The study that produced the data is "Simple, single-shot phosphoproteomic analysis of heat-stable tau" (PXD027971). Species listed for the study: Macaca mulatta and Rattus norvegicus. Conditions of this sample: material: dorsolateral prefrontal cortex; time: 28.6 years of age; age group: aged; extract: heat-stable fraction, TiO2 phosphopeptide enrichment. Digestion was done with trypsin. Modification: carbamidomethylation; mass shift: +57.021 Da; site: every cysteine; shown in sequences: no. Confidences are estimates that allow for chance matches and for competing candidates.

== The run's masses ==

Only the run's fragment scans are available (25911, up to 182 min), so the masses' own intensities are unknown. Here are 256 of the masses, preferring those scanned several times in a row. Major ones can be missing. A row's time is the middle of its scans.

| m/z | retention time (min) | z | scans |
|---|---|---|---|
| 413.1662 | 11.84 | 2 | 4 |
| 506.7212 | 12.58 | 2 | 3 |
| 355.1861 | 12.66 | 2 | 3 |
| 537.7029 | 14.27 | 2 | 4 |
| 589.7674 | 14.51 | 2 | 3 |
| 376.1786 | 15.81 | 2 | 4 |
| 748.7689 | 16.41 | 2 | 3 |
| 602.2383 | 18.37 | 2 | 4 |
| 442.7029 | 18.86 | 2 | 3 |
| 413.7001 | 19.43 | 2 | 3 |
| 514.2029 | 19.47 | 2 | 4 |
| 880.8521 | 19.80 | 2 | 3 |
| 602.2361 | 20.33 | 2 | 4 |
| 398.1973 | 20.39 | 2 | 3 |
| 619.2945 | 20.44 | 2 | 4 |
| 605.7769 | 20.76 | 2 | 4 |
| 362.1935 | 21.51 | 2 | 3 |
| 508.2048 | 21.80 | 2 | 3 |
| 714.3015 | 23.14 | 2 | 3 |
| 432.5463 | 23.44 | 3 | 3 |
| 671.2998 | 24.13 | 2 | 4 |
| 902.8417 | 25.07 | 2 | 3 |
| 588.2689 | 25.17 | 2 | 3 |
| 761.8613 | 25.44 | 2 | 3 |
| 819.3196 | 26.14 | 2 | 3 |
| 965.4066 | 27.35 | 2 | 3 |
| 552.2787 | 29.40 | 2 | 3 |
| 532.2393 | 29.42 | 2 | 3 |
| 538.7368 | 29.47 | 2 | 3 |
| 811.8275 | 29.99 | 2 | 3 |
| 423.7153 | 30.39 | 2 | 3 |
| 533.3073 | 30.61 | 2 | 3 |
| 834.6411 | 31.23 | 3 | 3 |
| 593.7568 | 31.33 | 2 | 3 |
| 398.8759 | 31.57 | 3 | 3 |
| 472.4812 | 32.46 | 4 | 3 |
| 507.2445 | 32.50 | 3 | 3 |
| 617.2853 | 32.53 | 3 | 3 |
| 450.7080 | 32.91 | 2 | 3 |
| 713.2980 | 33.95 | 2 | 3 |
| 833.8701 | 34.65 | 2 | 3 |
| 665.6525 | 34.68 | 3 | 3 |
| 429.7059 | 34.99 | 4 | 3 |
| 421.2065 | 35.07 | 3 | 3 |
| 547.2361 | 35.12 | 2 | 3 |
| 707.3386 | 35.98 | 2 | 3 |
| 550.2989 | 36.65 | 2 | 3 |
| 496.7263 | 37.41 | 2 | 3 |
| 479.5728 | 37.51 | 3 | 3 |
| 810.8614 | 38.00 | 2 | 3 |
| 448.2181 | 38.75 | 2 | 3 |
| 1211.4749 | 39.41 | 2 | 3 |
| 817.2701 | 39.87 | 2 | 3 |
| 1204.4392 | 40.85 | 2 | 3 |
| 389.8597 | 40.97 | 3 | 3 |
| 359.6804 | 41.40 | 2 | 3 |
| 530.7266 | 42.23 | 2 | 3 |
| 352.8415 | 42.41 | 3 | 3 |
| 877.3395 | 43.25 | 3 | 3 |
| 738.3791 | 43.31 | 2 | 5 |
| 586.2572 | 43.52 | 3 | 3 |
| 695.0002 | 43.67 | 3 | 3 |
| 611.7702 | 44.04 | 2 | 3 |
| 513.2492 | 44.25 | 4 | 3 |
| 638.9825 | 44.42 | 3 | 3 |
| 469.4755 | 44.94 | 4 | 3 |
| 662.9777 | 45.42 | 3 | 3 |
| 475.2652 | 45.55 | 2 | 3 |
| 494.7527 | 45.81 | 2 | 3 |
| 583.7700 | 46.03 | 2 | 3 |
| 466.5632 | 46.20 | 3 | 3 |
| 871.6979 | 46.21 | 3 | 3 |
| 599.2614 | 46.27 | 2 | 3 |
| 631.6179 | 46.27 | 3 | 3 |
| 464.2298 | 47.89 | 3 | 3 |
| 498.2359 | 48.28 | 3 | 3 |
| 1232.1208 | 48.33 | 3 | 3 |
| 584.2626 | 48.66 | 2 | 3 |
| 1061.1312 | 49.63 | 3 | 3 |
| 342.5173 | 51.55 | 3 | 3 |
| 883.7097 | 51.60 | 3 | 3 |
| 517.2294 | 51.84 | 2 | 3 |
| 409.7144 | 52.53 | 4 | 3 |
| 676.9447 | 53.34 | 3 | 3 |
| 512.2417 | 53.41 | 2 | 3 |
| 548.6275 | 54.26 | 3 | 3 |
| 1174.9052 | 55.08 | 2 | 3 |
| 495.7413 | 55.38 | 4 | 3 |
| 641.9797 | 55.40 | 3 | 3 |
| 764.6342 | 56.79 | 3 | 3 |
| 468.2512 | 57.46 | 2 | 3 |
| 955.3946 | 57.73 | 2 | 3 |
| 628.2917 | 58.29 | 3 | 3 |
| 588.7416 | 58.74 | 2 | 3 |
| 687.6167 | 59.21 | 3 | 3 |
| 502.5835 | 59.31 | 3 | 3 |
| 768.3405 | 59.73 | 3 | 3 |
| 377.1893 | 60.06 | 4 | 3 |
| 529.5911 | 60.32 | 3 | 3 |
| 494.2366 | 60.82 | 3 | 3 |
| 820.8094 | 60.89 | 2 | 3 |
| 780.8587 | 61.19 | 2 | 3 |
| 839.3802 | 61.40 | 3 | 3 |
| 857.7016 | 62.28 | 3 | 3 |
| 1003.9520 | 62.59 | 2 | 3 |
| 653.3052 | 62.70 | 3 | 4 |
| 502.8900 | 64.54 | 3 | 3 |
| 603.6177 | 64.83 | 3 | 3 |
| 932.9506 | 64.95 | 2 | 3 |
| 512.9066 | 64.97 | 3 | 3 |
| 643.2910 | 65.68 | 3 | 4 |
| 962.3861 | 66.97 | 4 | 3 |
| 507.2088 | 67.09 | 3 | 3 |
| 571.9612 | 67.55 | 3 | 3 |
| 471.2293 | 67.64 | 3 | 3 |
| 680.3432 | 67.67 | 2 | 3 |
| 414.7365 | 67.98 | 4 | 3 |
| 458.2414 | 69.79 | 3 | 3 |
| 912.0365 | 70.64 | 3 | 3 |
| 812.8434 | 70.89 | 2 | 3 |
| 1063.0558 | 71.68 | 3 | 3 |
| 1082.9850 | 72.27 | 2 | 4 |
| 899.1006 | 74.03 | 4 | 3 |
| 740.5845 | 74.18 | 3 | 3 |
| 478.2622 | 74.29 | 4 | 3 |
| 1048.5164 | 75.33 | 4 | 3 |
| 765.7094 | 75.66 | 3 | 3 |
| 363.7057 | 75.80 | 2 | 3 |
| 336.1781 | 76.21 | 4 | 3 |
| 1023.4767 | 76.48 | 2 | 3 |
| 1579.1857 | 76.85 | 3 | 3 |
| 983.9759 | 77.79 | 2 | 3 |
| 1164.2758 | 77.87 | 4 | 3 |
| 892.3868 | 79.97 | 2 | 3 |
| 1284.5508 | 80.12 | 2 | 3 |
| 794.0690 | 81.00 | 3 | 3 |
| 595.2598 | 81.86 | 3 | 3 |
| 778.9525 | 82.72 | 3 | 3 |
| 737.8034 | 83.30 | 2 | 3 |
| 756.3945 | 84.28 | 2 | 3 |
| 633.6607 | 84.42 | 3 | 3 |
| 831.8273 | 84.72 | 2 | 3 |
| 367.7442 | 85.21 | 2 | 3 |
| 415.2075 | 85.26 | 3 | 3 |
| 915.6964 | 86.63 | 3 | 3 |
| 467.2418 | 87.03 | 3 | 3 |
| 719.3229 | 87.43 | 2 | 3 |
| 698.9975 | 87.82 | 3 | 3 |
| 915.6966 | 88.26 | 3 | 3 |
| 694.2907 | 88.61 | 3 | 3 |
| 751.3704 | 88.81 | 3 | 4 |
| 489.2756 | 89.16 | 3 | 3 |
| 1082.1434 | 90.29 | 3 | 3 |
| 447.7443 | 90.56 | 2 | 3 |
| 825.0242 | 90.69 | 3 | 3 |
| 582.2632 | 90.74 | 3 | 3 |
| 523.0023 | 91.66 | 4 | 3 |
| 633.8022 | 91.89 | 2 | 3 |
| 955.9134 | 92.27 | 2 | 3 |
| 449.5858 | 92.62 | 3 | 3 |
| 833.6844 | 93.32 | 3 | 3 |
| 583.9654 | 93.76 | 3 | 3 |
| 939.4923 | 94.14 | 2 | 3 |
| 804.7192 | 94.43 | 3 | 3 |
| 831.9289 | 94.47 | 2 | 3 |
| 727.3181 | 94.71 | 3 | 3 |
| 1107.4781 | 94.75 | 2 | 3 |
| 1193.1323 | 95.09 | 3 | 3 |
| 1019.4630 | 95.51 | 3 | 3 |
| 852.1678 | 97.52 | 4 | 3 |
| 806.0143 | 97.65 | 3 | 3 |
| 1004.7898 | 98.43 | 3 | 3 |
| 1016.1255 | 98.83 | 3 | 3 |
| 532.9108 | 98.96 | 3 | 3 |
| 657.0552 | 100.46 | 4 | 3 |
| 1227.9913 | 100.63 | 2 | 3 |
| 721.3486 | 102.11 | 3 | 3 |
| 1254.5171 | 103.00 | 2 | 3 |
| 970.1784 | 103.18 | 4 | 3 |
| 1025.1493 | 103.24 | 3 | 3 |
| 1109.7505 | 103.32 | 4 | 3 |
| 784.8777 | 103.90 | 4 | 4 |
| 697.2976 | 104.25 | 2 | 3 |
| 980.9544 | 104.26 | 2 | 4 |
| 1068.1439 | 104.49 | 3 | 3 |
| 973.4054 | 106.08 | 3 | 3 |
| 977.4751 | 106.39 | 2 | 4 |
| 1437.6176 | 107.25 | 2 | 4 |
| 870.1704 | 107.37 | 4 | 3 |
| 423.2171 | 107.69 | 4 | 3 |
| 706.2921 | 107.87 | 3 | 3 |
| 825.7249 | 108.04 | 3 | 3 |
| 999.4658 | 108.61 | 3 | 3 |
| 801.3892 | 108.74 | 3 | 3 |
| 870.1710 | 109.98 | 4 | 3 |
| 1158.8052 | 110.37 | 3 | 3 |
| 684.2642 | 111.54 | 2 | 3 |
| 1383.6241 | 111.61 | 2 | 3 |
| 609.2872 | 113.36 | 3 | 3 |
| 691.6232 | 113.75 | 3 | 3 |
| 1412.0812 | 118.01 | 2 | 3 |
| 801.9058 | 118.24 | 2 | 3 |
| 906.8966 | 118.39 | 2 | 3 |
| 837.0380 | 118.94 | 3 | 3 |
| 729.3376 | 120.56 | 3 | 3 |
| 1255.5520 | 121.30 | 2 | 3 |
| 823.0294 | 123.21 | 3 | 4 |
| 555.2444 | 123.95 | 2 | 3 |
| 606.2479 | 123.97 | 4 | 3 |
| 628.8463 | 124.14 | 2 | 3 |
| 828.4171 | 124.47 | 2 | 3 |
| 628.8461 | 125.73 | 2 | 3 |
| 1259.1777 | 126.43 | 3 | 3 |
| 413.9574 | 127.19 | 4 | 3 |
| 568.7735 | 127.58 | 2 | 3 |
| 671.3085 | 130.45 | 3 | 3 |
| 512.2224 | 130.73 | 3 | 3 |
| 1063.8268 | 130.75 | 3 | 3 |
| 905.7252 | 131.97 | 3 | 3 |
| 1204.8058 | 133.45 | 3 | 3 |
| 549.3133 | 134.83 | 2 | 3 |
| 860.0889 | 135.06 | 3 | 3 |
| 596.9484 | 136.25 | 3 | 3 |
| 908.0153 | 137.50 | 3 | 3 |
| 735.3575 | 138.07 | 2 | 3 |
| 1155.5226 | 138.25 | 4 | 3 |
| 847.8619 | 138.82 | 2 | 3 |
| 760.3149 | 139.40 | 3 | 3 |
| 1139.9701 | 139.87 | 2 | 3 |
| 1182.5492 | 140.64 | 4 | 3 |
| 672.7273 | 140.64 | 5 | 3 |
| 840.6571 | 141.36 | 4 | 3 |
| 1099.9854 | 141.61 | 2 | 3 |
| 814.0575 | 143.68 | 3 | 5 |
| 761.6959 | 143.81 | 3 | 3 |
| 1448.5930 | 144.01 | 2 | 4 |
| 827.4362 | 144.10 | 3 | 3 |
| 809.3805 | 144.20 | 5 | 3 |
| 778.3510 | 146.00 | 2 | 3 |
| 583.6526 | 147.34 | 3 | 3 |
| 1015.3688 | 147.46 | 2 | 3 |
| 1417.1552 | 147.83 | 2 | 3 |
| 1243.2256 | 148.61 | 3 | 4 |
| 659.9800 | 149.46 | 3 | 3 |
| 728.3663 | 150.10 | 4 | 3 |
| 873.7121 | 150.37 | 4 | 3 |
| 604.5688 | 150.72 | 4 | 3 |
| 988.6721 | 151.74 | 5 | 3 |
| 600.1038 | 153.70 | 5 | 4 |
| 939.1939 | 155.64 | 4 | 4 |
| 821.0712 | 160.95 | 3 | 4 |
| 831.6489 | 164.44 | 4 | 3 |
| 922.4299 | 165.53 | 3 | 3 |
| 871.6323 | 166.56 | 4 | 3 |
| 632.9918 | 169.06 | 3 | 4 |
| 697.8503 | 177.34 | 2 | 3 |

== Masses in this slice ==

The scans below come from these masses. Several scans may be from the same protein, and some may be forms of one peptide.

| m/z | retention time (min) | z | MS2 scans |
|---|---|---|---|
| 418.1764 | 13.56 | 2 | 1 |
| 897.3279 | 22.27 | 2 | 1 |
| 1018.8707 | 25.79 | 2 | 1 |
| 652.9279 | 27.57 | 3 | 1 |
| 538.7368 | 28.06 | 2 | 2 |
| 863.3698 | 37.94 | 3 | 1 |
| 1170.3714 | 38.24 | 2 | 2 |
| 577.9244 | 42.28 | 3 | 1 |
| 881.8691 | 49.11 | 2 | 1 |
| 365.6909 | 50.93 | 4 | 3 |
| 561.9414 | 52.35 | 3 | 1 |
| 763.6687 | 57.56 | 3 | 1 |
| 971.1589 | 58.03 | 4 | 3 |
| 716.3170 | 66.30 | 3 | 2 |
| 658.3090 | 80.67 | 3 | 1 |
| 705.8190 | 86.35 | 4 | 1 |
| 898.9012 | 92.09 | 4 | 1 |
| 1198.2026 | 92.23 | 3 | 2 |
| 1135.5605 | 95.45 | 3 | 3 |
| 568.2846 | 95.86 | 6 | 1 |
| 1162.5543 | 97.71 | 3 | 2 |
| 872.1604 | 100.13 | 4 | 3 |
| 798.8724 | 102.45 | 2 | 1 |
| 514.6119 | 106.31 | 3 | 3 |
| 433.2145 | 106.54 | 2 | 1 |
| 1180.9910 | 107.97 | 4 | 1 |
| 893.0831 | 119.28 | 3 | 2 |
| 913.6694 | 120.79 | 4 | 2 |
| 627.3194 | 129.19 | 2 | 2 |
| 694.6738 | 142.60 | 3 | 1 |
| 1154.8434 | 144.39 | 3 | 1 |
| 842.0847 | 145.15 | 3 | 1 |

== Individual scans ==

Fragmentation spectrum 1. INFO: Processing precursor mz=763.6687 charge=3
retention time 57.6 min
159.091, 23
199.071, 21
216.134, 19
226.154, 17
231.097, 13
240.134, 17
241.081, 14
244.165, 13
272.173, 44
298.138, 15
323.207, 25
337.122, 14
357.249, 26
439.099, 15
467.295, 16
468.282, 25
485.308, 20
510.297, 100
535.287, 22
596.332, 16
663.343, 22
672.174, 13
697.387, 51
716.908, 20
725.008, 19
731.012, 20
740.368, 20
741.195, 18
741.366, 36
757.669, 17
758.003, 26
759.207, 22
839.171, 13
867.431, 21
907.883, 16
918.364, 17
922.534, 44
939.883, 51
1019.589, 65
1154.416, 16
Candidate: GPTGPAGECSVPPRS[Phospho]AFS[Phospho]AKR 15%; or GPT[Phospho]GPAGECS[Phospho]VPPRSAFSAKR 15%; or GPTGPAGECS[Phospho]VPPRSAFS[Phospho]AKR 10%; or GPTGPAGECS[Phospho]VPPRS[Phospho]AFSAKR 5%
The fragments leave the site open.
Fragment ions, assuming the first:
prec-H3PO4³⁺: 731.012
prec-H2O³⁺: 757.669
prec-NH3³⁺: 758.003

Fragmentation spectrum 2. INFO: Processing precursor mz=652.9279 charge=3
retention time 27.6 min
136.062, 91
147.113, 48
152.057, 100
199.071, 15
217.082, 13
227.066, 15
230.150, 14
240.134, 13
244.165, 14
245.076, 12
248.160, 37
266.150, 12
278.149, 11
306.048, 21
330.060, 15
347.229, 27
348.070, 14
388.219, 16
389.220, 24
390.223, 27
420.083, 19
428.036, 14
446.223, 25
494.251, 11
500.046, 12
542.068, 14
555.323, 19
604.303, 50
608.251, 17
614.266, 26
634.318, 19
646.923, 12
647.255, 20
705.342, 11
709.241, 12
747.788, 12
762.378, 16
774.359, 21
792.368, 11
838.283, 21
Candidate: EDT[Phospho]DHEEKTSNEDVTK 35%; or EDTDHEEKTS[Phospho]NEDVTK 30%; or EDTDHEEKT[Phospho]SNEDVTK 30%
The fragments leave the site open.
Fragment ions, assuming the first:
y1: 147.113
a2: 217.082
b2-H2O: 227.066
y2-H2O: 230.150
b2: 245.076
y2: 248.160
y3: 347.229
int(EKTS): 446.223
prec-H2O³⁺: 646.923
prec-NH3³⁺: 647.255
y6: 705.342
b6-H3PO4: 709.241
y7-H2O: 774.359
y7: 792.368
b7-H3PO4: 838.283

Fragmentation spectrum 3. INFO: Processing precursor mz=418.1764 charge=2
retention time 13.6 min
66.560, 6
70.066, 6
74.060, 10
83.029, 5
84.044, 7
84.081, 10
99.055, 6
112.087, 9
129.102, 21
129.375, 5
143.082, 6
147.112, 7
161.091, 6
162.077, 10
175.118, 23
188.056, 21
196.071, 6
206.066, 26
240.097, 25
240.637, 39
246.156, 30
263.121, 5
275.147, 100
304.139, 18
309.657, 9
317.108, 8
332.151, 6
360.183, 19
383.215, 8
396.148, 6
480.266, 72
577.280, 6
Candidate: TSS[Phospho]PHAR 80%; or T[Phospho]SSPHAR 10%; or TS[Phospho]SPHAR 5%
The fragments leave the site open.
Fragment ions, assuming the first:
P immonium: 70.066
a1: 74.060
R-NH3 immonium: 112.087
a2: 161.091
y1: 175.118
y4²⁺: 240.637
y2: 246.156
y5-H3PO4²⁺: 275.147
y3: 383.215
y4: 480.266

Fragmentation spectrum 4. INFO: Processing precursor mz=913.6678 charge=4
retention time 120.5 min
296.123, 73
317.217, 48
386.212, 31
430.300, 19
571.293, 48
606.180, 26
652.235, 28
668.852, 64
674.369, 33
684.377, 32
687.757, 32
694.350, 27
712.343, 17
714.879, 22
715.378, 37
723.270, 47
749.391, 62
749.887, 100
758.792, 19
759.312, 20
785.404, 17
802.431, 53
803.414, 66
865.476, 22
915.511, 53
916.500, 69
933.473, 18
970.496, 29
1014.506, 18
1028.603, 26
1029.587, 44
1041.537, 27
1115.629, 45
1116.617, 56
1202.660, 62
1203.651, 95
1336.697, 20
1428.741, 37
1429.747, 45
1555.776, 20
Candidate: IGPPS[Phospho]PGDDEEEAAAAAGAPAAAGATGDLASAQLGGAPNR 60%
Fragment ions:
y3: 386.212
y6: 571.293
y7: 684.377
y16²⁺: 749.887
y21²⁺: 933.473
y10: 970.496
y11: 1041.537
y17: 1555.776

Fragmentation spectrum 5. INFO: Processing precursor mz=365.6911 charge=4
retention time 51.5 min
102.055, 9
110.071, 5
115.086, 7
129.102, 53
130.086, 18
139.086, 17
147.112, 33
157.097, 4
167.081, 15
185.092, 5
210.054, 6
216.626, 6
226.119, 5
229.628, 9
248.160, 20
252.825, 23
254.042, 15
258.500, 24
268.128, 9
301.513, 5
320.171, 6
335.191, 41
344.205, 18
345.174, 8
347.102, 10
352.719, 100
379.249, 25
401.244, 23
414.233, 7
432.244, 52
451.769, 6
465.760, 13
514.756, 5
Candidate: KRRPPS[Phospho]PEPSTK 99%
Fragment ions:
E immonium: 102.055
y1-H2O: 129.102
y1-NH3: 130.086
y1: 147.112
int(PS-CO): 157.097
int(PS-H2O): 167.081
int(PS): 185.092
y4²⁺: 216.626
y2: 248.160
y3: 335.191
b6-H3PO4²⁺: 352.719
b7-H3PO4²⁺: 401.244
y4-H2O: 414.233
y4: 432.244
b8²⁺: 514.756

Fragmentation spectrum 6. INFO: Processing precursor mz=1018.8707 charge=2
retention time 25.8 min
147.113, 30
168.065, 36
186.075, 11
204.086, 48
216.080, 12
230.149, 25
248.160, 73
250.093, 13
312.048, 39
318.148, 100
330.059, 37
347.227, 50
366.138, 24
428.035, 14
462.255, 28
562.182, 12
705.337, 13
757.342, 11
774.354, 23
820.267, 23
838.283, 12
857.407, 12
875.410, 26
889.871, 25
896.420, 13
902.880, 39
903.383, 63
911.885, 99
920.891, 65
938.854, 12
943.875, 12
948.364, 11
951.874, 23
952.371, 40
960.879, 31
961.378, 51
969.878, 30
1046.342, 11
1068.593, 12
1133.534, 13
Candidate: EDT[Phospho]DHEEKTS[Phospho]NEDVTK 90%; or EDT[Phospho]DHEEKT[Phospho]SNEDVTK 10%
The fragments leave the site open.
Fragment ions, assuming the first:
y1: 147.113
y2-H2O: 230.149
y2: 248.160
y3: 347.227
y4: 462.255
y6: 705.337
y13-H3PO4²⁺: 757.342
y7-H3PO4: 774.354
b7-H3PO4: 838.283
y8-H3PO4: 875.410
prec-H3PO4²⁺: 969.878
b8-H2O: 1046.342

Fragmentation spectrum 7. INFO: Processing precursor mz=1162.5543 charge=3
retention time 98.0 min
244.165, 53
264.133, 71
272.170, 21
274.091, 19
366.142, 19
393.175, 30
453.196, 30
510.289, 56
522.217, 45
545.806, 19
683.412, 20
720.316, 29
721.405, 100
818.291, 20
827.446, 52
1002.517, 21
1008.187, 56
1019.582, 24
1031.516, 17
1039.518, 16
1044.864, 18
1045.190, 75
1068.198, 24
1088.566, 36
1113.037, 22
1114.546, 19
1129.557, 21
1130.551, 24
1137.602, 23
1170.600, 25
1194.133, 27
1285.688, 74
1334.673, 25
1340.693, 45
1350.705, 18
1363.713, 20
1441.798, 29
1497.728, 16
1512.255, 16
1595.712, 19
Candidate: T[Phospho]PSPPEEPS[Phospho]PLPSPTASPN[Deamidated]HTLAPASPAPARPR 55%
Fragment ions:
y2: 272.170
int(PPEE): 453.196
y10²⁺: 510.289
y11²⁺: 545.806
b7-H3PO4: 720.316
y14²⁺: 721.405
b7: 818.291
y16²⁺: 827.446
y10: 1019.582
y22-H2O²⁺: 1088.566
y24-NH3²⁺: 1194.133
y26-H3PO4²⁺: 1285.688
y26²⁺: 1334.673
y14: 1441.798
y29²⁺: 1512.255

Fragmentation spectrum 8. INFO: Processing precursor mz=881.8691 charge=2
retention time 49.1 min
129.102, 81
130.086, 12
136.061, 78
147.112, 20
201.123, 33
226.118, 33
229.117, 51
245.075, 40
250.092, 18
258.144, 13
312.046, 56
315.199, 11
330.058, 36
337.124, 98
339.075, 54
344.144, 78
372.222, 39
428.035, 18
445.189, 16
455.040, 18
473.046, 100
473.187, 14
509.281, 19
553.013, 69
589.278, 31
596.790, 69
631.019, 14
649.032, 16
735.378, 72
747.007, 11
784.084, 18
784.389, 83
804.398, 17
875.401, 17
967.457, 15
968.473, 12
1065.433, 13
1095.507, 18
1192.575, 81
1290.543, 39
Candidate: VEDEPGAYS[Phospho]PEHGPAK 99%
Fragment ions:
y1-H2O: 129.102
y1-NH3: 130.086
y1: 147.112
a2: 201.123
int(PGA): 226.118
b2: 229.117
y3: 315.199
b3: 344.144
y4: 372.222
a4: 445.189
b4: 473.187
y5: 509.281
y12-H3PO4²⁺: 596.790
y7: 735.378
y8-H3PO4: 804.398
y9-H3PO4: 967.457
y9: 1065.433
y11-H3PO4: 1095.507
y12-H3PO4: 1192.575
y12: 1290.543

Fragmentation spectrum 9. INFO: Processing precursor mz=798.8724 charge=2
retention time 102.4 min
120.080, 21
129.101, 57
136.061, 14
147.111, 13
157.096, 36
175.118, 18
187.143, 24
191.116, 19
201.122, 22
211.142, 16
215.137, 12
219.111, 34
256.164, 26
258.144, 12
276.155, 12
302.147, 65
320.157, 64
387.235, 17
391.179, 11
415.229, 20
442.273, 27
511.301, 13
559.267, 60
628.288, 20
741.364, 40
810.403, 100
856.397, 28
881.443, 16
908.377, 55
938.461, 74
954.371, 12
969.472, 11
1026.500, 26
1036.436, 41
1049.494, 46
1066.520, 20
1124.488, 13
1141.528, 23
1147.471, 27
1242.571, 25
Candidate: AFTIQGAPSDS[Phospho]GPLR 90%; or AFTIQGAPS[Phospho]DSGPLR 5%
The fragments leave the site open.
Fragment ions, assuming the first:
F immonium: 120.080
y1: 175.118
int(TI-CO): 187.143
a2: 191.116
int(PL): 211.142
int(TI): 215.137
b2: 219.111
b3-H2O: 302.147
b3: 320.157
b4-H2O: 415.229
y4: 442.273
y8-H3PO4: 810.403
y9-H3PO4: 881.443
y8: 908.377
y10-H3PO4: 938.461
y10: 1036.436
y11-H3PO4: 1066.520
y11-NH3: 1147.471

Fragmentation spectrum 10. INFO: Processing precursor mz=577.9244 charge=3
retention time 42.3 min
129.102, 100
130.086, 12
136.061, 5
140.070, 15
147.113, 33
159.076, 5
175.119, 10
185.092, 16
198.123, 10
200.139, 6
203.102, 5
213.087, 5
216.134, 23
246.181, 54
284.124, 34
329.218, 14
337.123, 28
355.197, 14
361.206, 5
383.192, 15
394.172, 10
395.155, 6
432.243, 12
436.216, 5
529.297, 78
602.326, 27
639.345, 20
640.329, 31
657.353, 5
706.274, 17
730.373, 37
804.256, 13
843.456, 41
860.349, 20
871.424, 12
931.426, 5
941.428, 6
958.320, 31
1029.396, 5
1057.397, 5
Candidate: ETGTEHS[Phospho]PGVQPADVK 60%; or ET[Phospho]GTEHSPGVQPADVK 15%; or ETGT[Phospho]EHSPGVQPADVK 15%
The fragments leave the site open.
Fragment ions, assuming the first:
y1-H2O: 129.102
y1-NH3: 130.086
y1: 147.113
a2: 203.102
b2-H2O: 213.087
y2: 246.181
int(PAD): 284.124
y3: 361.206
int(PADV): 383.192
y4: 432.243
y5: 529.297
y6-H2O: 639.345
y6-NH3: 640.329
y6: 657.353
b7-H2O: 804.256
b9-H2O: 958.320
b10-H2O: 1057.397

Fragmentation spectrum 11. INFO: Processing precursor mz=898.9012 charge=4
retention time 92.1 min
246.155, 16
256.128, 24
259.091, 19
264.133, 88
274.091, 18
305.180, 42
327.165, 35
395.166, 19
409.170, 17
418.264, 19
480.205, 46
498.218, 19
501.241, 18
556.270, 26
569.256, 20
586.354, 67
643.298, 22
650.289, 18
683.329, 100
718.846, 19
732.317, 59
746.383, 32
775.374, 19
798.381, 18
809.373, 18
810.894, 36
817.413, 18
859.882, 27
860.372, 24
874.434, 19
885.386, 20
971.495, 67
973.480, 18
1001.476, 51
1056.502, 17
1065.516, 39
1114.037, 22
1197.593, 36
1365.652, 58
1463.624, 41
Candidate: [Acetyl]-AEPSAATQSPSISSSSSGAEPSAPGGGGS[Phospho]PGACPALGTK 90%
Fragment ions:
int(PSA): 256.128
y3: 305.180
int(PSAA): 327.165
b4-H2O: 409.170
y4: 418.264
b5-H2O: 480.205
b5: 498.218
int(PSAATQ): 556.270
b6: 569.256
y6: 586.354
y16-H3PO4²⁺: 683.329
y17-H3PO4²⁺: 718.846
y16²⁺: 732.317
y7: 746.383
y19-H3PO4²⁺: 810.894
y8: 817.413
y19²⁺: 859.882
y9: 874.434
b9: 885.386
y10: 971.495
y16-H3PO4: 1365.652
y16: 1463.624

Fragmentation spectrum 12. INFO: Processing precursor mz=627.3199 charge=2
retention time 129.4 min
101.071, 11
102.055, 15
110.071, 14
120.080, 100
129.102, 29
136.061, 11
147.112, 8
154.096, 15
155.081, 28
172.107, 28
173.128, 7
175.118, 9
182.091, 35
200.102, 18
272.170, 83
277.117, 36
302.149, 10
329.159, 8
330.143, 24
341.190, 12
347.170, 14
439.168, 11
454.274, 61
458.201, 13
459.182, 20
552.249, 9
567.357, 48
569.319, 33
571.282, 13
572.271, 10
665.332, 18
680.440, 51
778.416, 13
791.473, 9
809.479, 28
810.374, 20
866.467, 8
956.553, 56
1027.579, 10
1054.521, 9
Candidate: QAFELILS[Phospho]PR 99%
Fragment ions:
a1: 101.071
E immonium: 102.055
F immonium: 120.080
a2: 172.107
y1: 175.118
b2-H2O: 182.091
b2: 200.102
y2: 272.170
int(FE): 277.117
b3-H2O: 329.159
b3-NH3: 330.143
y3-H3PO4: 341.190
b3: 347.170
y3: 439.168
y4-H3PO4: 454.274
b4-H2O: 458.201
b4-NH3: 459.182
y4: 552.249
y5-H3PO4: 567.357
b5-H2O: 571.282
b5-NH3: 572.271
y5: 665.332
y6-H3PO4: 680.440
y6: 778.416
y7-H3PO4: 809.479
y8-H3PO4: 956.553
y9-H3PO4: 1027.579
y8: 1054.521

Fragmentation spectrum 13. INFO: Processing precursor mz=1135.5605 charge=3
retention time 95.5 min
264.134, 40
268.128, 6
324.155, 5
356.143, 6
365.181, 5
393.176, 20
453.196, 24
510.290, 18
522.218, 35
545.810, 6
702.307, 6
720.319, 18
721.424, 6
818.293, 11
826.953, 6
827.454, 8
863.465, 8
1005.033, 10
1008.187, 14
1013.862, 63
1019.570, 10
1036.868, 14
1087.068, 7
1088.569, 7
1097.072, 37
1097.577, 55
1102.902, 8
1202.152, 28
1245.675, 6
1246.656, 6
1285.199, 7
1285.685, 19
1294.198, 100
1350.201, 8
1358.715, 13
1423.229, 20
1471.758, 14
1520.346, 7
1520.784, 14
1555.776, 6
Candidate: TPS[Phospho]PPEEPSPLPSPTASPNHTLAPASPAPARPR 50%; or T[Phospho]PSPPEEPSPLPSPTASPNHTLAPASPAPARPR 40%
The fragments leave the site open.
Fragment ions, assuming the first:
b3-H3PO4: 268.128
int(PPE): 324.155
int(PEE): 356.143
b4-H3PO4: 365.181
int(PPEE): 453.196
y10²⁺: 510.290
y11²⁺: 545.810
b7-H3PO4: 720.319
b7: 818.293
y16²⁺: 826.953
y16²⁺+i: 827.454
y20²⁺: 1005.033
y30³⁺: 1013.862
y10: 1019.570
y22-NH3²⁺: 1088.569
y22²⁺: 1097.072
y22²⁺+i: 1097.577
prec-H3PO4³⁺: 1102.902
y24²⁺: 1202.152
y25²⁺: 1245.675
y26-H2O²⁺: 1285.199
y26-NH3²⁺: 1285.685
y26²⁺: 1294.198
y27-NH3²⁺: 1350.201
y27²⁺: 1358.715
y28²⁺: 1423.229
y29²⁺: 1471.758

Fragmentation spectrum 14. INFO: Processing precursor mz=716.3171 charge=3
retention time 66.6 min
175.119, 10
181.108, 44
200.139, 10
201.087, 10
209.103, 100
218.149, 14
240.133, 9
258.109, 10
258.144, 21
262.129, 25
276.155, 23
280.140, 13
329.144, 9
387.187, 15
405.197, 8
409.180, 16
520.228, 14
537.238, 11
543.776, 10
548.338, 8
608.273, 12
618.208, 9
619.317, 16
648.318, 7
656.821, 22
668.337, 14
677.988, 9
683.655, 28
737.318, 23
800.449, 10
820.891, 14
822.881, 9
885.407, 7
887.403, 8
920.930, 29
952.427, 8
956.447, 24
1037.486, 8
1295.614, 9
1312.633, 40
Candidate: HAAEGAAEPELRVS[Phospho]EDEEK 99%
Fragment ions:
a2: 181.108
int(AE): 201.087
b2: 209.103
int(AEG): 258.109
y2-H2O: 258.144
b3-H2O: 262.129
y2: 276.155
b3: 280.140
int(AAEG): 329.144
y3-H2O: 387.187
y3: 405.197
b4: 409.180
y4: 520.228
b6: 537.238
y9-H3PO4²⁺: 543.776
b7: 608.273
y11-H3PO4²⁺: 656.821
prec-H3PO4³⁺: 683.655
b8: 737.318
y15-H3PO4²⁺: 820.891
b16-H3PO4²⁺: 822.881
y16-H3PO4²⁺: 885.407
b17-H3PO4²⁺: 887.403
y17-H3PO4²⁺: 920.930
y18-H3PO4²⁺: 956.447
y11-H3PO4: 1312.633

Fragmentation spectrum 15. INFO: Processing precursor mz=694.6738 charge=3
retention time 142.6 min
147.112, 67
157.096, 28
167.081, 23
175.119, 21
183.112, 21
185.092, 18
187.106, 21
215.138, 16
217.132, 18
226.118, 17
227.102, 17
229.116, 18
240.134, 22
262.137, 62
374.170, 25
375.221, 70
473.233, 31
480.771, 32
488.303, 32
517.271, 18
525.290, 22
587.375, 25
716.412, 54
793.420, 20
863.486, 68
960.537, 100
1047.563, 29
Candidate: GVIEKDS[Phospho]PESPFEVIIDK 98%
Fragment ions:
y1: 147.112
b2: 157.096
int(SP-H2O): 167.081
int(SP): 185.092
int(PE): 227.102
int(EV): 229.116
y2: 262.137
int(PFE): 374.170
y3: 375.221
int(PFEV): 473.233
y8²⁺: 480.771
y4: 488.303
y5: 587.375
y6: 716.412
y7: 863.486
y8: 960.537
y9: 1047.563

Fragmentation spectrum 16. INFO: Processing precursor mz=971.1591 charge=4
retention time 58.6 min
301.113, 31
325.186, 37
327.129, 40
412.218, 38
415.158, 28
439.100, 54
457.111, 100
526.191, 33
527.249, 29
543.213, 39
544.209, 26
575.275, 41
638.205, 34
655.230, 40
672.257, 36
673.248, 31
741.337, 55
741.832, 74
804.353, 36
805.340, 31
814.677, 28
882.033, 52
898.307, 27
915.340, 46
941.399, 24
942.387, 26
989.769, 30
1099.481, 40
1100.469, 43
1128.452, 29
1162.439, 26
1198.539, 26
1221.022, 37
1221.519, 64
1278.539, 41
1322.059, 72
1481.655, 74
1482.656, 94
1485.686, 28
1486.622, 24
Candidate: none found

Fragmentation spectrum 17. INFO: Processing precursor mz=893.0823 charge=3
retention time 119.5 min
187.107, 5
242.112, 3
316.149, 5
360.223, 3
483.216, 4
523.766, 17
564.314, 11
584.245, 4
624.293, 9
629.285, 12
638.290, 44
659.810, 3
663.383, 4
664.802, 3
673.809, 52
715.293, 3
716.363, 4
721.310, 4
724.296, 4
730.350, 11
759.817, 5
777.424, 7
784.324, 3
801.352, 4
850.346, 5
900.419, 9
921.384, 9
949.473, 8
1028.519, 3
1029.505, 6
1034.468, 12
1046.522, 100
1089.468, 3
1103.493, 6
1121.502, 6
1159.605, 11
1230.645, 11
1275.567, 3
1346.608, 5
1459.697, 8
Candidate: no confident match

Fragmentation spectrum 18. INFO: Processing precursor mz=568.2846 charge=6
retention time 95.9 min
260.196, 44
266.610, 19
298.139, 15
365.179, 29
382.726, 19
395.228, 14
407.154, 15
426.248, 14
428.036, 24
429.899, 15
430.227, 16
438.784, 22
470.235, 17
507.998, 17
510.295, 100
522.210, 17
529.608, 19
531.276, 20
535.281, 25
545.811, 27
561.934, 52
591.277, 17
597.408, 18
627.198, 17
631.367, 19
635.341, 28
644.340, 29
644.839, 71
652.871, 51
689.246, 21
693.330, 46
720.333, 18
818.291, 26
Candidate: TPS[Phospho]PPEEPSPLPSPTASPNHTLAPASPAPARPR 45%; or T[Phospho]PSPPEEPSPLPSPTASPNHTLAPASPAPARPR 35%
The fragments leave the site open.
Fragment ions, assuming the first:
b4-H3PO4: 365.179
y7²⁺: 382.726
int(PSPL): 395.228
y8²⁺: 426.248
y10²⁺: 510.295
y11²⁺: 545.811
b6-H3PO4: 591.277
y13²⁺: 652.871
b6: 689.246
b7-H3PO4: 720.333
b7: 818.291

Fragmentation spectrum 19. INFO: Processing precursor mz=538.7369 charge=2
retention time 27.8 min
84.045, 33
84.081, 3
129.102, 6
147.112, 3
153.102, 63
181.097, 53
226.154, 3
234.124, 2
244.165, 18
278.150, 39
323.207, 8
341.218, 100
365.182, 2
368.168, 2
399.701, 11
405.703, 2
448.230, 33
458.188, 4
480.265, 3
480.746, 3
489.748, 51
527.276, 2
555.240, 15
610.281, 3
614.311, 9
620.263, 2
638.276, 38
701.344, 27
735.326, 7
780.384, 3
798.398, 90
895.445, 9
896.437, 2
Candidate: T[Phospho]PPSSGEPPK 99%
Fragment ions:
E-H2O immonium: 84.045
K-NH3 immonium: 84.081
y1-H2O: 129.102
y1: 147.112
b2-H3PO4: 181.097
y2-H2O: 226.154
y2: 244.165
b3-H3PO4: 278.150
y3-H2O: 323.207
y3: 341.218
b4-H3PO4: 365.182
y8²⁺: 399.701
y9²⁺: 448.230
int(PSSGE): 458.188
prec-H3PO4²⁺: 489.748
y5: 527.276
int(PPSSGE): 555.240
y6: 614.311
b7-H3PO4: 638.276
y7: 701.344
b8-H3PO4: 735.326
y8-H2O: 780.384
y8: 798.398
y9: 895.445

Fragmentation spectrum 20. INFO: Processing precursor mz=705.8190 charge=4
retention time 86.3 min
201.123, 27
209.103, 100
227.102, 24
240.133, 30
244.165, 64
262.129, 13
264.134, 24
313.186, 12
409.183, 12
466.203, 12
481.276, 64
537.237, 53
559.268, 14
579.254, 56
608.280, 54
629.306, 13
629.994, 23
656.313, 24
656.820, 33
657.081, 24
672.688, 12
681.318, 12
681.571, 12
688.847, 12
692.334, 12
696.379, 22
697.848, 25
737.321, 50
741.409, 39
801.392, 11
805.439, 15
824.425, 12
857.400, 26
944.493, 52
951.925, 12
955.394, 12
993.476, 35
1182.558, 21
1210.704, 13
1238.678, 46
Relative to scan 14, the neutral mass is about 673.32 Da heavier. The peaks in common include that scan's b2, b4, b6, b7 and b8.
Candidate: HAAEGAAEPELRVS[Phospho]EDEEKLPAS[Phospho]PK 90%
Fragment ions:
b2: 209.103
int(EP): 227.102
y2: 244.165
b3-H2O: 262.129
y3-H3PO4: 313.186
b4: 409.183
b5: 466.203
y5-H3PO4: 481.276
b6: 537.237
y5: 579.254
b7: 608.280
prec-H3PO4⁴⁺: 681.318
prec-H3PO4⁴⁺+i: 681.571
y6: 692.334
b8: 737.321
b18-H3PO4²⁺: 951.925
y17-H3PO4²⁺: 993.476

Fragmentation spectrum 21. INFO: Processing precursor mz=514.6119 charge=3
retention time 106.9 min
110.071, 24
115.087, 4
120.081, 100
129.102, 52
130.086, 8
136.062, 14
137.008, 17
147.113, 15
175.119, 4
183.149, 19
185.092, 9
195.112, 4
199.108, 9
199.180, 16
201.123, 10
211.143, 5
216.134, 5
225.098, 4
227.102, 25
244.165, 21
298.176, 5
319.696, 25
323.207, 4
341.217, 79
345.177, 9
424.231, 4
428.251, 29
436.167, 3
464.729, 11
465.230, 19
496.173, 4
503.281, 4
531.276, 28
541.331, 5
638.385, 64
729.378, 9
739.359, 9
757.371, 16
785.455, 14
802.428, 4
Candidate: SKESVPEFPLSPPK 99%
Fragment ions:
F immonium: 120.081
y1-H2O: 129.102
y1-NH3: 130.086
y1: 147.113
int(PL-CO): 183.149
int(SP): 185.092
int(PP): 195.112
b2-NH3: 199.108
int(LS): 201.123
int(PL): 211.143
b2: 216.134
int(PE): 227.102
y2: 244.165
int(PLS): 298.176
y6²⁺: 319.696
y3-H2O: 323.207
y3: 341.217
b3: 345.177
y4: 428.251
a5: 503.281
b5: 531.276
y5: 541.331
y6: 638.385
a7: 729.378
b7-H2O: 739.359
b7: 757.371
y7: 785.455

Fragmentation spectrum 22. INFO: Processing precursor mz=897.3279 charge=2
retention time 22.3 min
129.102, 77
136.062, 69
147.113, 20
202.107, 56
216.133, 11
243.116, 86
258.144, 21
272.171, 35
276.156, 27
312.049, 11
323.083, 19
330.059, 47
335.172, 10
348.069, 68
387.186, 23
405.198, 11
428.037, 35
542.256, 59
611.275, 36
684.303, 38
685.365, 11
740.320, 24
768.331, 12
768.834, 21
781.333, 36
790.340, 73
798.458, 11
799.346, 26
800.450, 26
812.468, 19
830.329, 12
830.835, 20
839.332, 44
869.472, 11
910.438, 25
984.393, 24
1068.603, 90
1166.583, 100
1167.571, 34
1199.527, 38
Candidate: ET[Phospho]SVSKEDT[Phospho]DHEEK 50%; or ETS[Phospho]VSKEDT[Phospho]DHEEK 35%; or ET[Phospho]SVS[Phospho]KEDTDHEEK 10%
The fragments leave the site open.
Fragment ions, assuming the first:
y1-H2O: 129.102
y1: 147.113
y2-H2O: 258.144
y2: 276.156
y3-H2O: 387.186
y3: 405.198
y4: 542.256
y6-H3PO4: 740.320
y8-H3PO4: 984.393
y10-H3PO4: 1199.527

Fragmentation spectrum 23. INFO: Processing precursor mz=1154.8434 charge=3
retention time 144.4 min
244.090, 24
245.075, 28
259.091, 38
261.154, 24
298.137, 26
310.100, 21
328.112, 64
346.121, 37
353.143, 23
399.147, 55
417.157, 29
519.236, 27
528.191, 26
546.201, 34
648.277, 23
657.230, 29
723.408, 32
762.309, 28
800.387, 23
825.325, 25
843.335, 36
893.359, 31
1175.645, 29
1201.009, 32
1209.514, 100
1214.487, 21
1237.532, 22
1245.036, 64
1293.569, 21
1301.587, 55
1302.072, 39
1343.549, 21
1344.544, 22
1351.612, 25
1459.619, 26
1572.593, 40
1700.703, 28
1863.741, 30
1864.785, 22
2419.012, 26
Candidate: EDTAEESVIAPSLEQYKNDESSFMNEEENK 99%
Fragment ions:
int(NE): 244.090
b2: 245.075
int(EE): 259.091
y2: 261.154
b3-H2O: 328.112
b3: 346.121
b4-H2O: 399.147
b4: 417.157
y4: 519.236
b5-H2O: 528.191
b5: 546.201
y5: 648.277
b6-H2O: 657.230
y6: 762.309
b8-H2O: 843.335
y7: 893.359
y20-NH3²⁺: 1201.009
y20²⁺: 1209.514
y10: 1214.487
y21²⁺: 1245.036
y22²⁺: 1301.587
y11: 1343.549
y11+i: 1344.544
y13: 1572.593
y14: 1700.703
y15: 1863.741

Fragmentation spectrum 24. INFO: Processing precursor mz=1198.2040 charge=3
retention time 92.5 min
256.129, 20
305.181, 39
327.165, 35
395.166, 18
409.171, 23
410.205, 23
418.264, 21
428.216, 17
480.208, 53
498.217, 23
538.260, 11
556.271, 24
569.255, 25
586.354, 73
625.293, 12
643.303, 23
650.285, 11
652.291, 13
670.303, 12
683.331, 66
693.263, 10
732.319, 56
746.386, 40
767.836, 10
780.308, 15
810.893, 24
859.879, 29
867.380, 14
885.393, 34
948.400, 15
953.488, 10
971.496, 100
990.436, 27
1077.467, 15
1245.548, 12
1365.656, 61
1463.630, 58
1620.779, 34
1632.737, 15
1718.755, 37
The same neutral mass as scan 11, at another charge and at about the same time. The peaks in common include that scan's y3, y4, y6, y7, y10, y16, y16²⁺ and y19²⁺.
Candidate: [Acetyl]-AEPSAATQSPSISSSSSGAEPSAPGGGGS[Phospho]PGACPALGTK 90%
Fragment ions:
int(PSA): 256.129
y3: 305.181
int(PSAA): 327.165
b4-H2O: 409.171
int(PSAPG): 410.205
y4: 418.264
b5-H2O: 480.208
b5: 498.217
int(PSAATQ): 556.271
b6: 569.255
y6: 586.354
b7-H2O: 652.291
b7: 670.303
y16-H3PO4²⁺: 683.331
y16²⁺: 732.319
y7: 746.386
y17²⁺: 767.836
y19-H3PO4²⁺: 810.893
y19²⁺: 859.879
b9-H2O: 867.380
b9: 885.393
y10-H2O: 953.488
y10: 971.496
y16-H3PO4: 1365.656
y16: 1463.630
y19-H3PO4: 1620.779
y19: 1718.755

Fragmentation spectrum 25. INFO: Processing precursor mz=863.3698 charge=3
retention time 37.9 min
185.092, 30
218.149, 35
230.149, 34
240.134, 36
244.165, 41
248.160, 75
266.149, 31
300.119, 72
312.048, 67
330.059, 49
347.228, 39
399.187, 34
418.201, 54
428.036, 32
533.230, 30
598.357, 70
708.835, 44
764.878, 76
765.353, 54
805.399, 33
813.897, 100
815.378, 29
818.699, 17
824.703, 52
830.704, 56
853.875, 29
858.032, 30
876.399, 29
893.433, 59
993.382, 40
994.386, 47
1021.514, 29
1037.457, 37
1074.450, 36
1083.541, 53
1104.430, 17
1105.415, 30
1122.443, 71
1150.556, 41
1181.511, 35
Candidate: ETSVSKEDT[Phospho]DHEEKTSNEDVTK 65%; or ETSVS[Phospho]KEDTDHEEKTSNEDVTK 20%
The fragments leave the site open.
Fragment ions, assuming the first:
y2-H2O: 230.149
y2: 248.160
b3-H2O: 300.119
y3: 347.228
b4-H2O: 399.187
y12²⁺: 708.835
prec-H3PO4³⁺: 830.704
b8: 876.399
y9: 1021.514
y18-H3PO4²⁺: 1037.457
b10-H3PO4: 1074.450
y10: 1150.556

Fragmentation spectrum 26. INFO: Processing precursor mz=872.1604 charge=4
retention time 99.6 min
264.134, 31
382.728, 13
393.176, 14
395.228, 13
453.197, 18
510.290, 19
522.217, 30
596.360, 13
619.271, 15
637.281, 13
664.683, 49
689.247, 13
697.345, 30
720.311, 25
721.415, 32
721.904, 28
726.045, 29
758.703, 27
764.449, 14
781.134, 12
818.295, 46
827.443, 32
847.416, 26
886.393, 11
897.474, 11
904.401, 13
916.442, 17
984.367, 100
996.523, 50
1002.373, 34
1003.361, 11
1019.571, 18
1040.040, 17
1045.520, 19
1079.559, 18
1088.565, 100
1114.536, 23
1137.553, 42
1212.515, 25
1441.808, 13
Candidate: T[Phospho]PSPPEEPSPLPSPT[Phospho]ASPN[Deamidated]HTLAPASPAPARPR 90%
Fragment ions:
y7²⁺: 382.728
int(PSPL): 395.228
int(PPEE): 453.197
y10²⁺: 510.290
y5: 596.360
int(PSPPEE): 637.281
b6: 689.247
y20³⁺: 697.345
b7-H3PO4: 720.311
y22³⁺: 758.703
y7: 764.449
b7: 818.295
y16²⁺: 827.443
y18-H2O²⁺: 897.474
b9-H3PO4: 904.401
b9-H2O: 984.367
y20-H3PO4²⁺: 996.523
b9: 1002.373
y10: 1019.571
y21-H3PO4²⁺: 1040.040
y20²⁺: 1045.520
y22-H3PO4²⁺: 1088.565
b11-H3PO4: 1114.536
y22²⁺: 1137.553
b11: 1212.515
y14: 1441.808

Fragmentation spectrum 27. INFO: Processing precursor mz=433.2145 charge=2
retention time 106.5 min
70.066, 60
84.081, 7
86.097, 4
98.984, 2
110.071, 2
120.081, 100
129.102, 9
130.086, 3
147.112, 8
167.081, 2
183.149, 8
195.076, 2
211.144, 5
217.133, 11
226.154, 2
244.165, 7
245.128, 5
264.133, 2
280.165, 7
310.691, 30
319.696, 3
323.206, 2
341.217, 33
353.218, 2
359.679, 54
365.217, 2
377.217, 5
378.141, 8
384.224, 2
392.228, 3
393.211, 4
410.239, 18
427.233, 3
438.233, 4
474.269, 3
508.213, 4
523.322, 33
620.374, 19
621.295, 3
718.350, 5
Against scan 21, this peptide measures about 676.40 Da lighter. The peaks in common include scan 21's y1, y2 and y3.
Candidate: FPLS[Phospho]PPK 99%
Fragment ions:
P immonium: 70.066
K-NH3 immonium: 84.081
L/I immonium: 86.097
F immonium: 120.081
y1-H2O: 129.102
y1-NH3: 130.086
y1: 147.112
int(PL-CO): 183.149
int(PL): 211.144
a2: 217.133
y2-H2O: 226.154
y2: 244.165
b2: 245.128
y6-H3PO4²⁺: 310.691
y3-H2O: 323.206
y3: 341.217
y6²⁺: 359.679
int(PLS[Phospho]): 378.141
prec-H3PO4²⁺: 384.224
y4-H3PO4: 410.239
b4-H3PO4: 427.233
y4: 508.213
y5-H3PO4: 523.322
y6-H3PO4: 620.374
y5: 621.295
y6: 718.350

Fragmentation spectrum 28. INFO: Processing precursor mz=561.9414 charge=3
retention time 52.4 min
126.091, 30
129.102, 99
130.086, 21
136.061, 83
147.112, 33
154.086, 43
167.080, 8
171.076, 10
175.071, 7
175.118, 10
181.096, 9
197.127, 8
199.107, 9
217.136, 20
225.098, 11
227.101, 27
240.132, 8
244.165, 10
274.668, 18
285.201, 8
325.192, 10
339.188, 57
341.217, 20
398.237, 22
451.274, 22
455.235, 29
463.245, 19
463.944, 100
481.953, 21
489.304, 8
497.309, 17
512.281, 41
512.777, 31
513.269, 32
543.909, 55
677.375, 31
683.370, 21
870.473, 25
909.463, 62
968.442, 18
Candidate: RKPS[Phospho]PEPEGEVGPPK 99%
Fragment ions:
y1-H2O: 129.102
y1-NH3: 130.086
y1: 147.112
y2: 244.165
b5-H3PO4²⁺: 274.668
b2: 285.201
b6-H3PO4²⁺: 339.188
y3: 341.217
y4: 398.237
b4-H3PO4: 451.274
y9²⁺: 455.235
y5: 497.309
b6-H3PO4: 677.375
y7: 683.370
y9: 909.463

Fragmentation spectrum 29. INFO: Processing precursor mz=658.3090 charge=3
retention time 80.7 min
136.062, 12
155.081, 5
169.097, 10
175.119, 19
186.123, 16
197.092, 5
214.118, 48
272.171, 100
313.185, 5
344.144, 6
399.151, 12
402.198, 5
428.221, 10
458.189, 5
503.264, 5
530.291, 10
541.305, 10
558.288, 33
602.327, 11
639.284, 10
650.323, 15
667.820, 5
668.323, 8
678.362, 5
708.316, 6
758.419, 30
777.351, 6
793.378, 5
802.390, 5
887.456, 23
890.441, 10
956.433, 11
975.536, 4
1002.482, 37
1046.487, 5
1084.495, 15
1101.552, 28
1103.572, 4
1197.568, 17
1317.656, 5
Candidate: KGESGVPGEDAGLHLSS[Phospho]PR 95%
Fragment ions:
int(PG): 155.081
b2-NH3: 169.097
y1: 175.119
b2: 186.123
y2: 272.171
int(PGED): 399.151
b4: 402.198
y4-H3PO4: 428.221
a6: 530.291
y5-H3PO4: 541.305
b6: 558.288
y5: 639.284
b14²⁺: 667.820
b14²⁺+i: 668.323
y6-H3PO4: 678.362
y13²⁺: 708.316
y15-H2O²⁺: 777.351
b17-H3PO4²⁺: 802.390
b10: 956.433
b12: 1084.495
b13: 1197.568
y13-H3PO4: 1317.656
Likely interfering peptide: VNVDEVGGEALGR/2 at m/z 657.84, with b2 214.118, b3 313.185, y6 602.327, y8 758.419, y9 887.456, y10 1002.482, y11 1101.552

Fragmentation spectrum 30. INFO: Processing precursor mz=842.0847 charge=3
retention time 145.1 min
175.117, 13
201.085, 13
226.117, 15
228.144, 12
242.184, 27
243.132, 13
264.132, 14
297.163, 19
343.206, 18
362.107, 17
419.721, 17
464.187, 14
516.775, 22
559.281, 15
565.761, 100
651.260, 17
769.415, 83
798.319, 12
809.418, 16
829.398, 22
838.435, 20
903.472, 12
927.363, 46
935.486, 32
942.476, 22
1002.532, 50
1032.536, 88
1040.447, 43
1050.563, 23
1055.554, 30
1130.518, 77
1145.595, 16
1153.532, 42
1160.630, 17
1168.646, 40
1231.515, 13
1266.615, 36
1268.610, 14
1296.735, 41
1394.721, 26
Candidate: RAS[Phospho]GQAFELILKPPS[Phospho]PISEAPR 99%
Fragment ions:
y1: 175.117
int(EA): 201.085
b2: 228.144
int(LK): 242.184
int(EL): 243.132
b3-H3PO4: 297.163
y3: 343.206
int(PPS[Phospho]): 362.107
y8-H3PO4²⁺: 419.721
b8²⁺: 464.187
y10-H3PO4²⁺: 516.775
y5: 559.281
y10²⁺: 565.761
b6: 651.260
y7: 769.415
b7: 798.319
prec-H3PO4³⁺: 809.418
b8-H3PO4: 829.398
y8-H3PO4: 838.435
b8: 927.363
y9-H3PO4: 935.486
b9-H3PO4: 942.476
y10-H3PO4: 1032.536
b9: 1040.447
b10-H3PO4: 1055.554
y10: 1130.518
b10: 1153.532
y11-H3PO4: 1160.630
b11-H3PO4: 1168.646
b11: 1266.615
b12-H3PO4: 1296.735
b12: 1394.721

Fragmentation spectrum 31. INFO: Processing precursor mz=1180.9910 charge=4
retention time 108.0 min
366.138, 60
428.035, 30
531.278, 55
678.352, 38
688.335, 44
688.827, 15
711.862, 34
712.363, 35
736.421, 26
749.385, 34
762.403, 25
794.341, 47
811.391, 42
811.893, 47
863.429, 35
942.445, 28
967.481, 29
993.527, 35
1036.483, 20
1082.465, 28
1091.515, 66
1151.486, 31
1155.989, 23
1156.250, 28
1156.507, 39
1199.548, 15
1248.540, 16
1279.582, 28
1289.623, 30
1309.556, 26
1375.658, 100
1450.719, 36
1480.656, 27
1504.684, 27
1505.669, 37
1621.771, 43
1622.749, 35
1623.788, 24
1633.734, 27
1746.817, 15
Candidate: unknown

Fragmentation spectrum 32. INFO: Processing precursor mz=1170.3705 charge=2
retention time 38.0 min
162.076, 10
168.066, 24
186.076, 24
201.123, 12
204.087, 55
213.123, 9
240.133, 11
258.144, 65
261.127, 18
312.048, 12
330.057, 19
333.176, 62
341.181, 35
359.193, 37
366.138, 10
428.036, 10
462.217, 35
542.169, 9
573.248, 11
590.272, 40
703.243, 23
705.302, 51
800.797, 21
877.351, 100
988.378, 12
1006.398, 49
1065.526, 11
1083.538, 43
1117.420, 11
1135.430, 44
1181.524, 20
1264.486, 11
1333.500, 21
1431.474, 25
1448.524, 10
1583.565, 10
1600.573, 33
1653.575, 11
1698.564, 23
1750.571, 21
Candidate: TGVTST[Phospho]S[Phospho]DS[Phospho]EEEGDDQEGEK 35%; or TGVTS[Phospho]TS[Phospho]DS[Phospho]EEEGDDQEGEK 30%; or TGVTS[Phospho]T[Phospho]SDS[Phospho]EEEGDDQEGEK 20%
The fragments leave the site open.
Fragment ions, assuming the first:
int(VT): 201.123
b3-H2O: 240.133
b3: 258.144
y3: 333.176
b4-H2O: 341.181
b4: 359.193
y4: 462.217
y5-NH3: 573.248
y5: 590.272
y6: 705.302
y8: 877.351
y9-H2O: 988.378
y9: 1006.398
y10-H2O: 1117.420
y10: 1135.430
y11: 1264.486
y12-H3PO4: 1333.500
y12: 1431.474
y13-H3PO4: 1448.524

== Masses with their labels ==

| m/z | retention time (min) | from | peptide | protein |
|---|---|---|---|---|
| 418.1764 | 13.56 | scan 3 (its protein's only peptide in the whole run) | TSS[Phospho]PHAR (site uncertain) | CSPG5 (rests on one peptide) |
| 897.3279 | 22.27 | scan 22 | ET[Phospho]SVSKEDT[Phospho]DHEEK (site uncertain) | PSIP1 |
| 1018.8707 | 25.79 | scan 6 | EDT[Phospho]DHEEKTS[Phospho]NEDVTK (site uncertain) | PSIP1 |
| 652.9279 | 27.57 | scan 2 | EDT[Phospho]DHEEKTSNEDVTK (site uncertain) | PSIP1 |
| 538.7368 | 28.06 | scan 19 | T[Phospho]PPSSGEPPK | MAPT (or a close relative) |
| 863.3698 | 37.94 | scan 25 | ETSVSKEDT[Phospho]DHEEKTSNEDVTK (site uncertain) | PSIP1 |
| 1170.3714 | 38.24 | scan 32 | TGVTST[Phospho]S[Phospho]DS[Phospho]EEEGDDQEGEK (site uncertain) | PSIP1 |
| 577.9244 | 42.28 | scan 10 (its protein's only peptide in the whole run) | ETGTEHS[Phospho]PGVQPADVK (site uncertain) | Mth938 domain-containing protein (A0A8J8YAY0) (rests on one peptide) |
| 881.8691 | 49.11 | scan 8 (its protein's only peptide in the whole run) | VEDEPGAYS[Phospho]PEHGPAK | SHISA9 (rests on one peptide) |
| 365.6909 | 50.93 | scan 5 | KRRPPS[Phospho]PEPSTK | SPTBN1 |
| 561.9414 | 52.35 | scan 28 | RKPS[Phospho]PEPEGEVGPPK | IRF2BP2 |
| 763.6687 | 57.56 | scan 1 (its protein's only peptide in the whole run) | GPTGPAGECSVPPRS[Phospho]AFS[Phospho]AKR (only a guess) | C1QTNF5, if the peptide is right (rests on one peptide) |
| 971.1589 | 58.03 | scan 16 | unlabelled | - |
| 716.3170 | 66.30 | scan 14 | HAAEGAAEPELRVS[Phospho]EDEEK | BMERB domain-containing protein (G7N376) |
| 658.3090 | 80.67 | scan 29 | KGESGVPGEDAGLHLSS[Phospho]PR | LYSMD1 |
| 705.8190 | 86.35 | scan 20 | HAAEGAAEPELRVS[Phospho]EDEEKLPAS[Phospho]PK | BMERB domain-containing protein (G7N376) |
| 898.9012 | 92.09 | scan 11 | [Acetyl]-AEPSAATQSPSISSSSSGAEPSAPGGGGS[Phospho]PGACPALGTK | Reticulon (G7NCQ8) |
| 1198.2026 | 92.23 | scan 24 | [Acetyl]-AEPSAATQSPSISSSSSGAEPSAPGGGGS[Phospho]PGACPALGTK | Reticulon (G7NCQ8) |
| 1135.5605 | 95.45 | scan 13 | TPS[Phospho]PPEEPSPLPSPTASPNHTLAPASPAPARPR (site uncertain) | AMPH |
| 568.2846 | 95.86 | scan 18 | TPS[Phospho]PPEEPSPLPSPTASPNHTLAPASPAPARPR (only a guess) | AMPH, if the peptide is right |
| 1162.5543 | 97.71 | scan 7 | T[Phospho]PSPPEEPS[Phospho]PLPSPTASPN[Deamidated]HTLAPASPAPARPR (uncertain) | AMPH, if the peptide is right |
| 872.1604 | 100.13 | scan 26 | T[Phospho]PSPPEEPSPLPSPT[Phospho]ASPN[Deamidated]HTLAPASPAPARPR | AMPH |
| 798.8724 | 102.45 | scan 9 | AFTIQGAPSDS[Phospho]GPLR (site uncertain) | AMPH |
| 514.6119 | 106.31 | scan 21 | SKESVPEFPLSPPK | Stathmin (G7MHQ3) |
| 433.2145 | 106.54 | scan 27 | FPLS[Phospho]PPK | Stathmin (G7MHQ3) |
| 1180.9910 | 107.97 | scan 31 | unlabelled | - |
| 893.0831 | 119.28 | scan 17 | unlabelled | - |
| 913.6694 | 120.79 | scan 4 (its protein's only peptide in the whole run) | IGPPS[Phospho]PGDDEEEAAAAAGAPAAAGATGDLASAQLGGAPNR (uncertain) | SP3, if the peptide is right (rests on one peptide) |
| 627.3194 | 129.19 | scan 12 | QAFELILS[Phospho]PR | Stathmin (G7MHQ3) |
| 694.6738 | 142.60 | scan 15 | GVIEKDS[Phospho]PESPFEVIIDK | Reticulon (G7NCQ8) |
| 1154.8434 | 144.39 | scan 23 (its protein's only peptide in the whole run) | EDTAEESVIAPSLEQYKNDESSFMNEEENK | Pro-MCH (A0A8J8XXT0) (rests on one peptide) |
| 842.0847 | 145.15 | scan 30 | RAS[Phospho]GQAFELILKPPS[Phospho]PISEAPR | a variant or close relative of Stathmin (G7MHQ3) |

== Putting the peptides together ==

- Scans 2, 6, 22, 25 and 32: 4 peptides of PC4 and SFRS1-interacting protein (PSIP1, F6W6Z6). These scans cover residues 114-135 and 267-286 of its 533 residues.
- Scans 9, 13 and 26: 2 peptides of Amphiphysin (AMPH, F7GZS4). These scans cover residues 242-256 and 260-292 of its 694 residues. Scans 7 and 18 may belong here too.
- Scans 11, 15 and 24: 2 peptides of Reticulon (EGK_06080, G7NCQ8). These scans cover residues 2-40 and 237-254 of its 1030 residues.
- Scans 12, 21, 27 and 30: 4 peptides of Stathmin (EGK_00403, G7MHQ3) or of its close relatives.
- Scans 14 and 20: 2 peptides of BMERB domain-containing protein (EGK_02771, G7N376). These scans cover residues 103-127 of its 930 residues.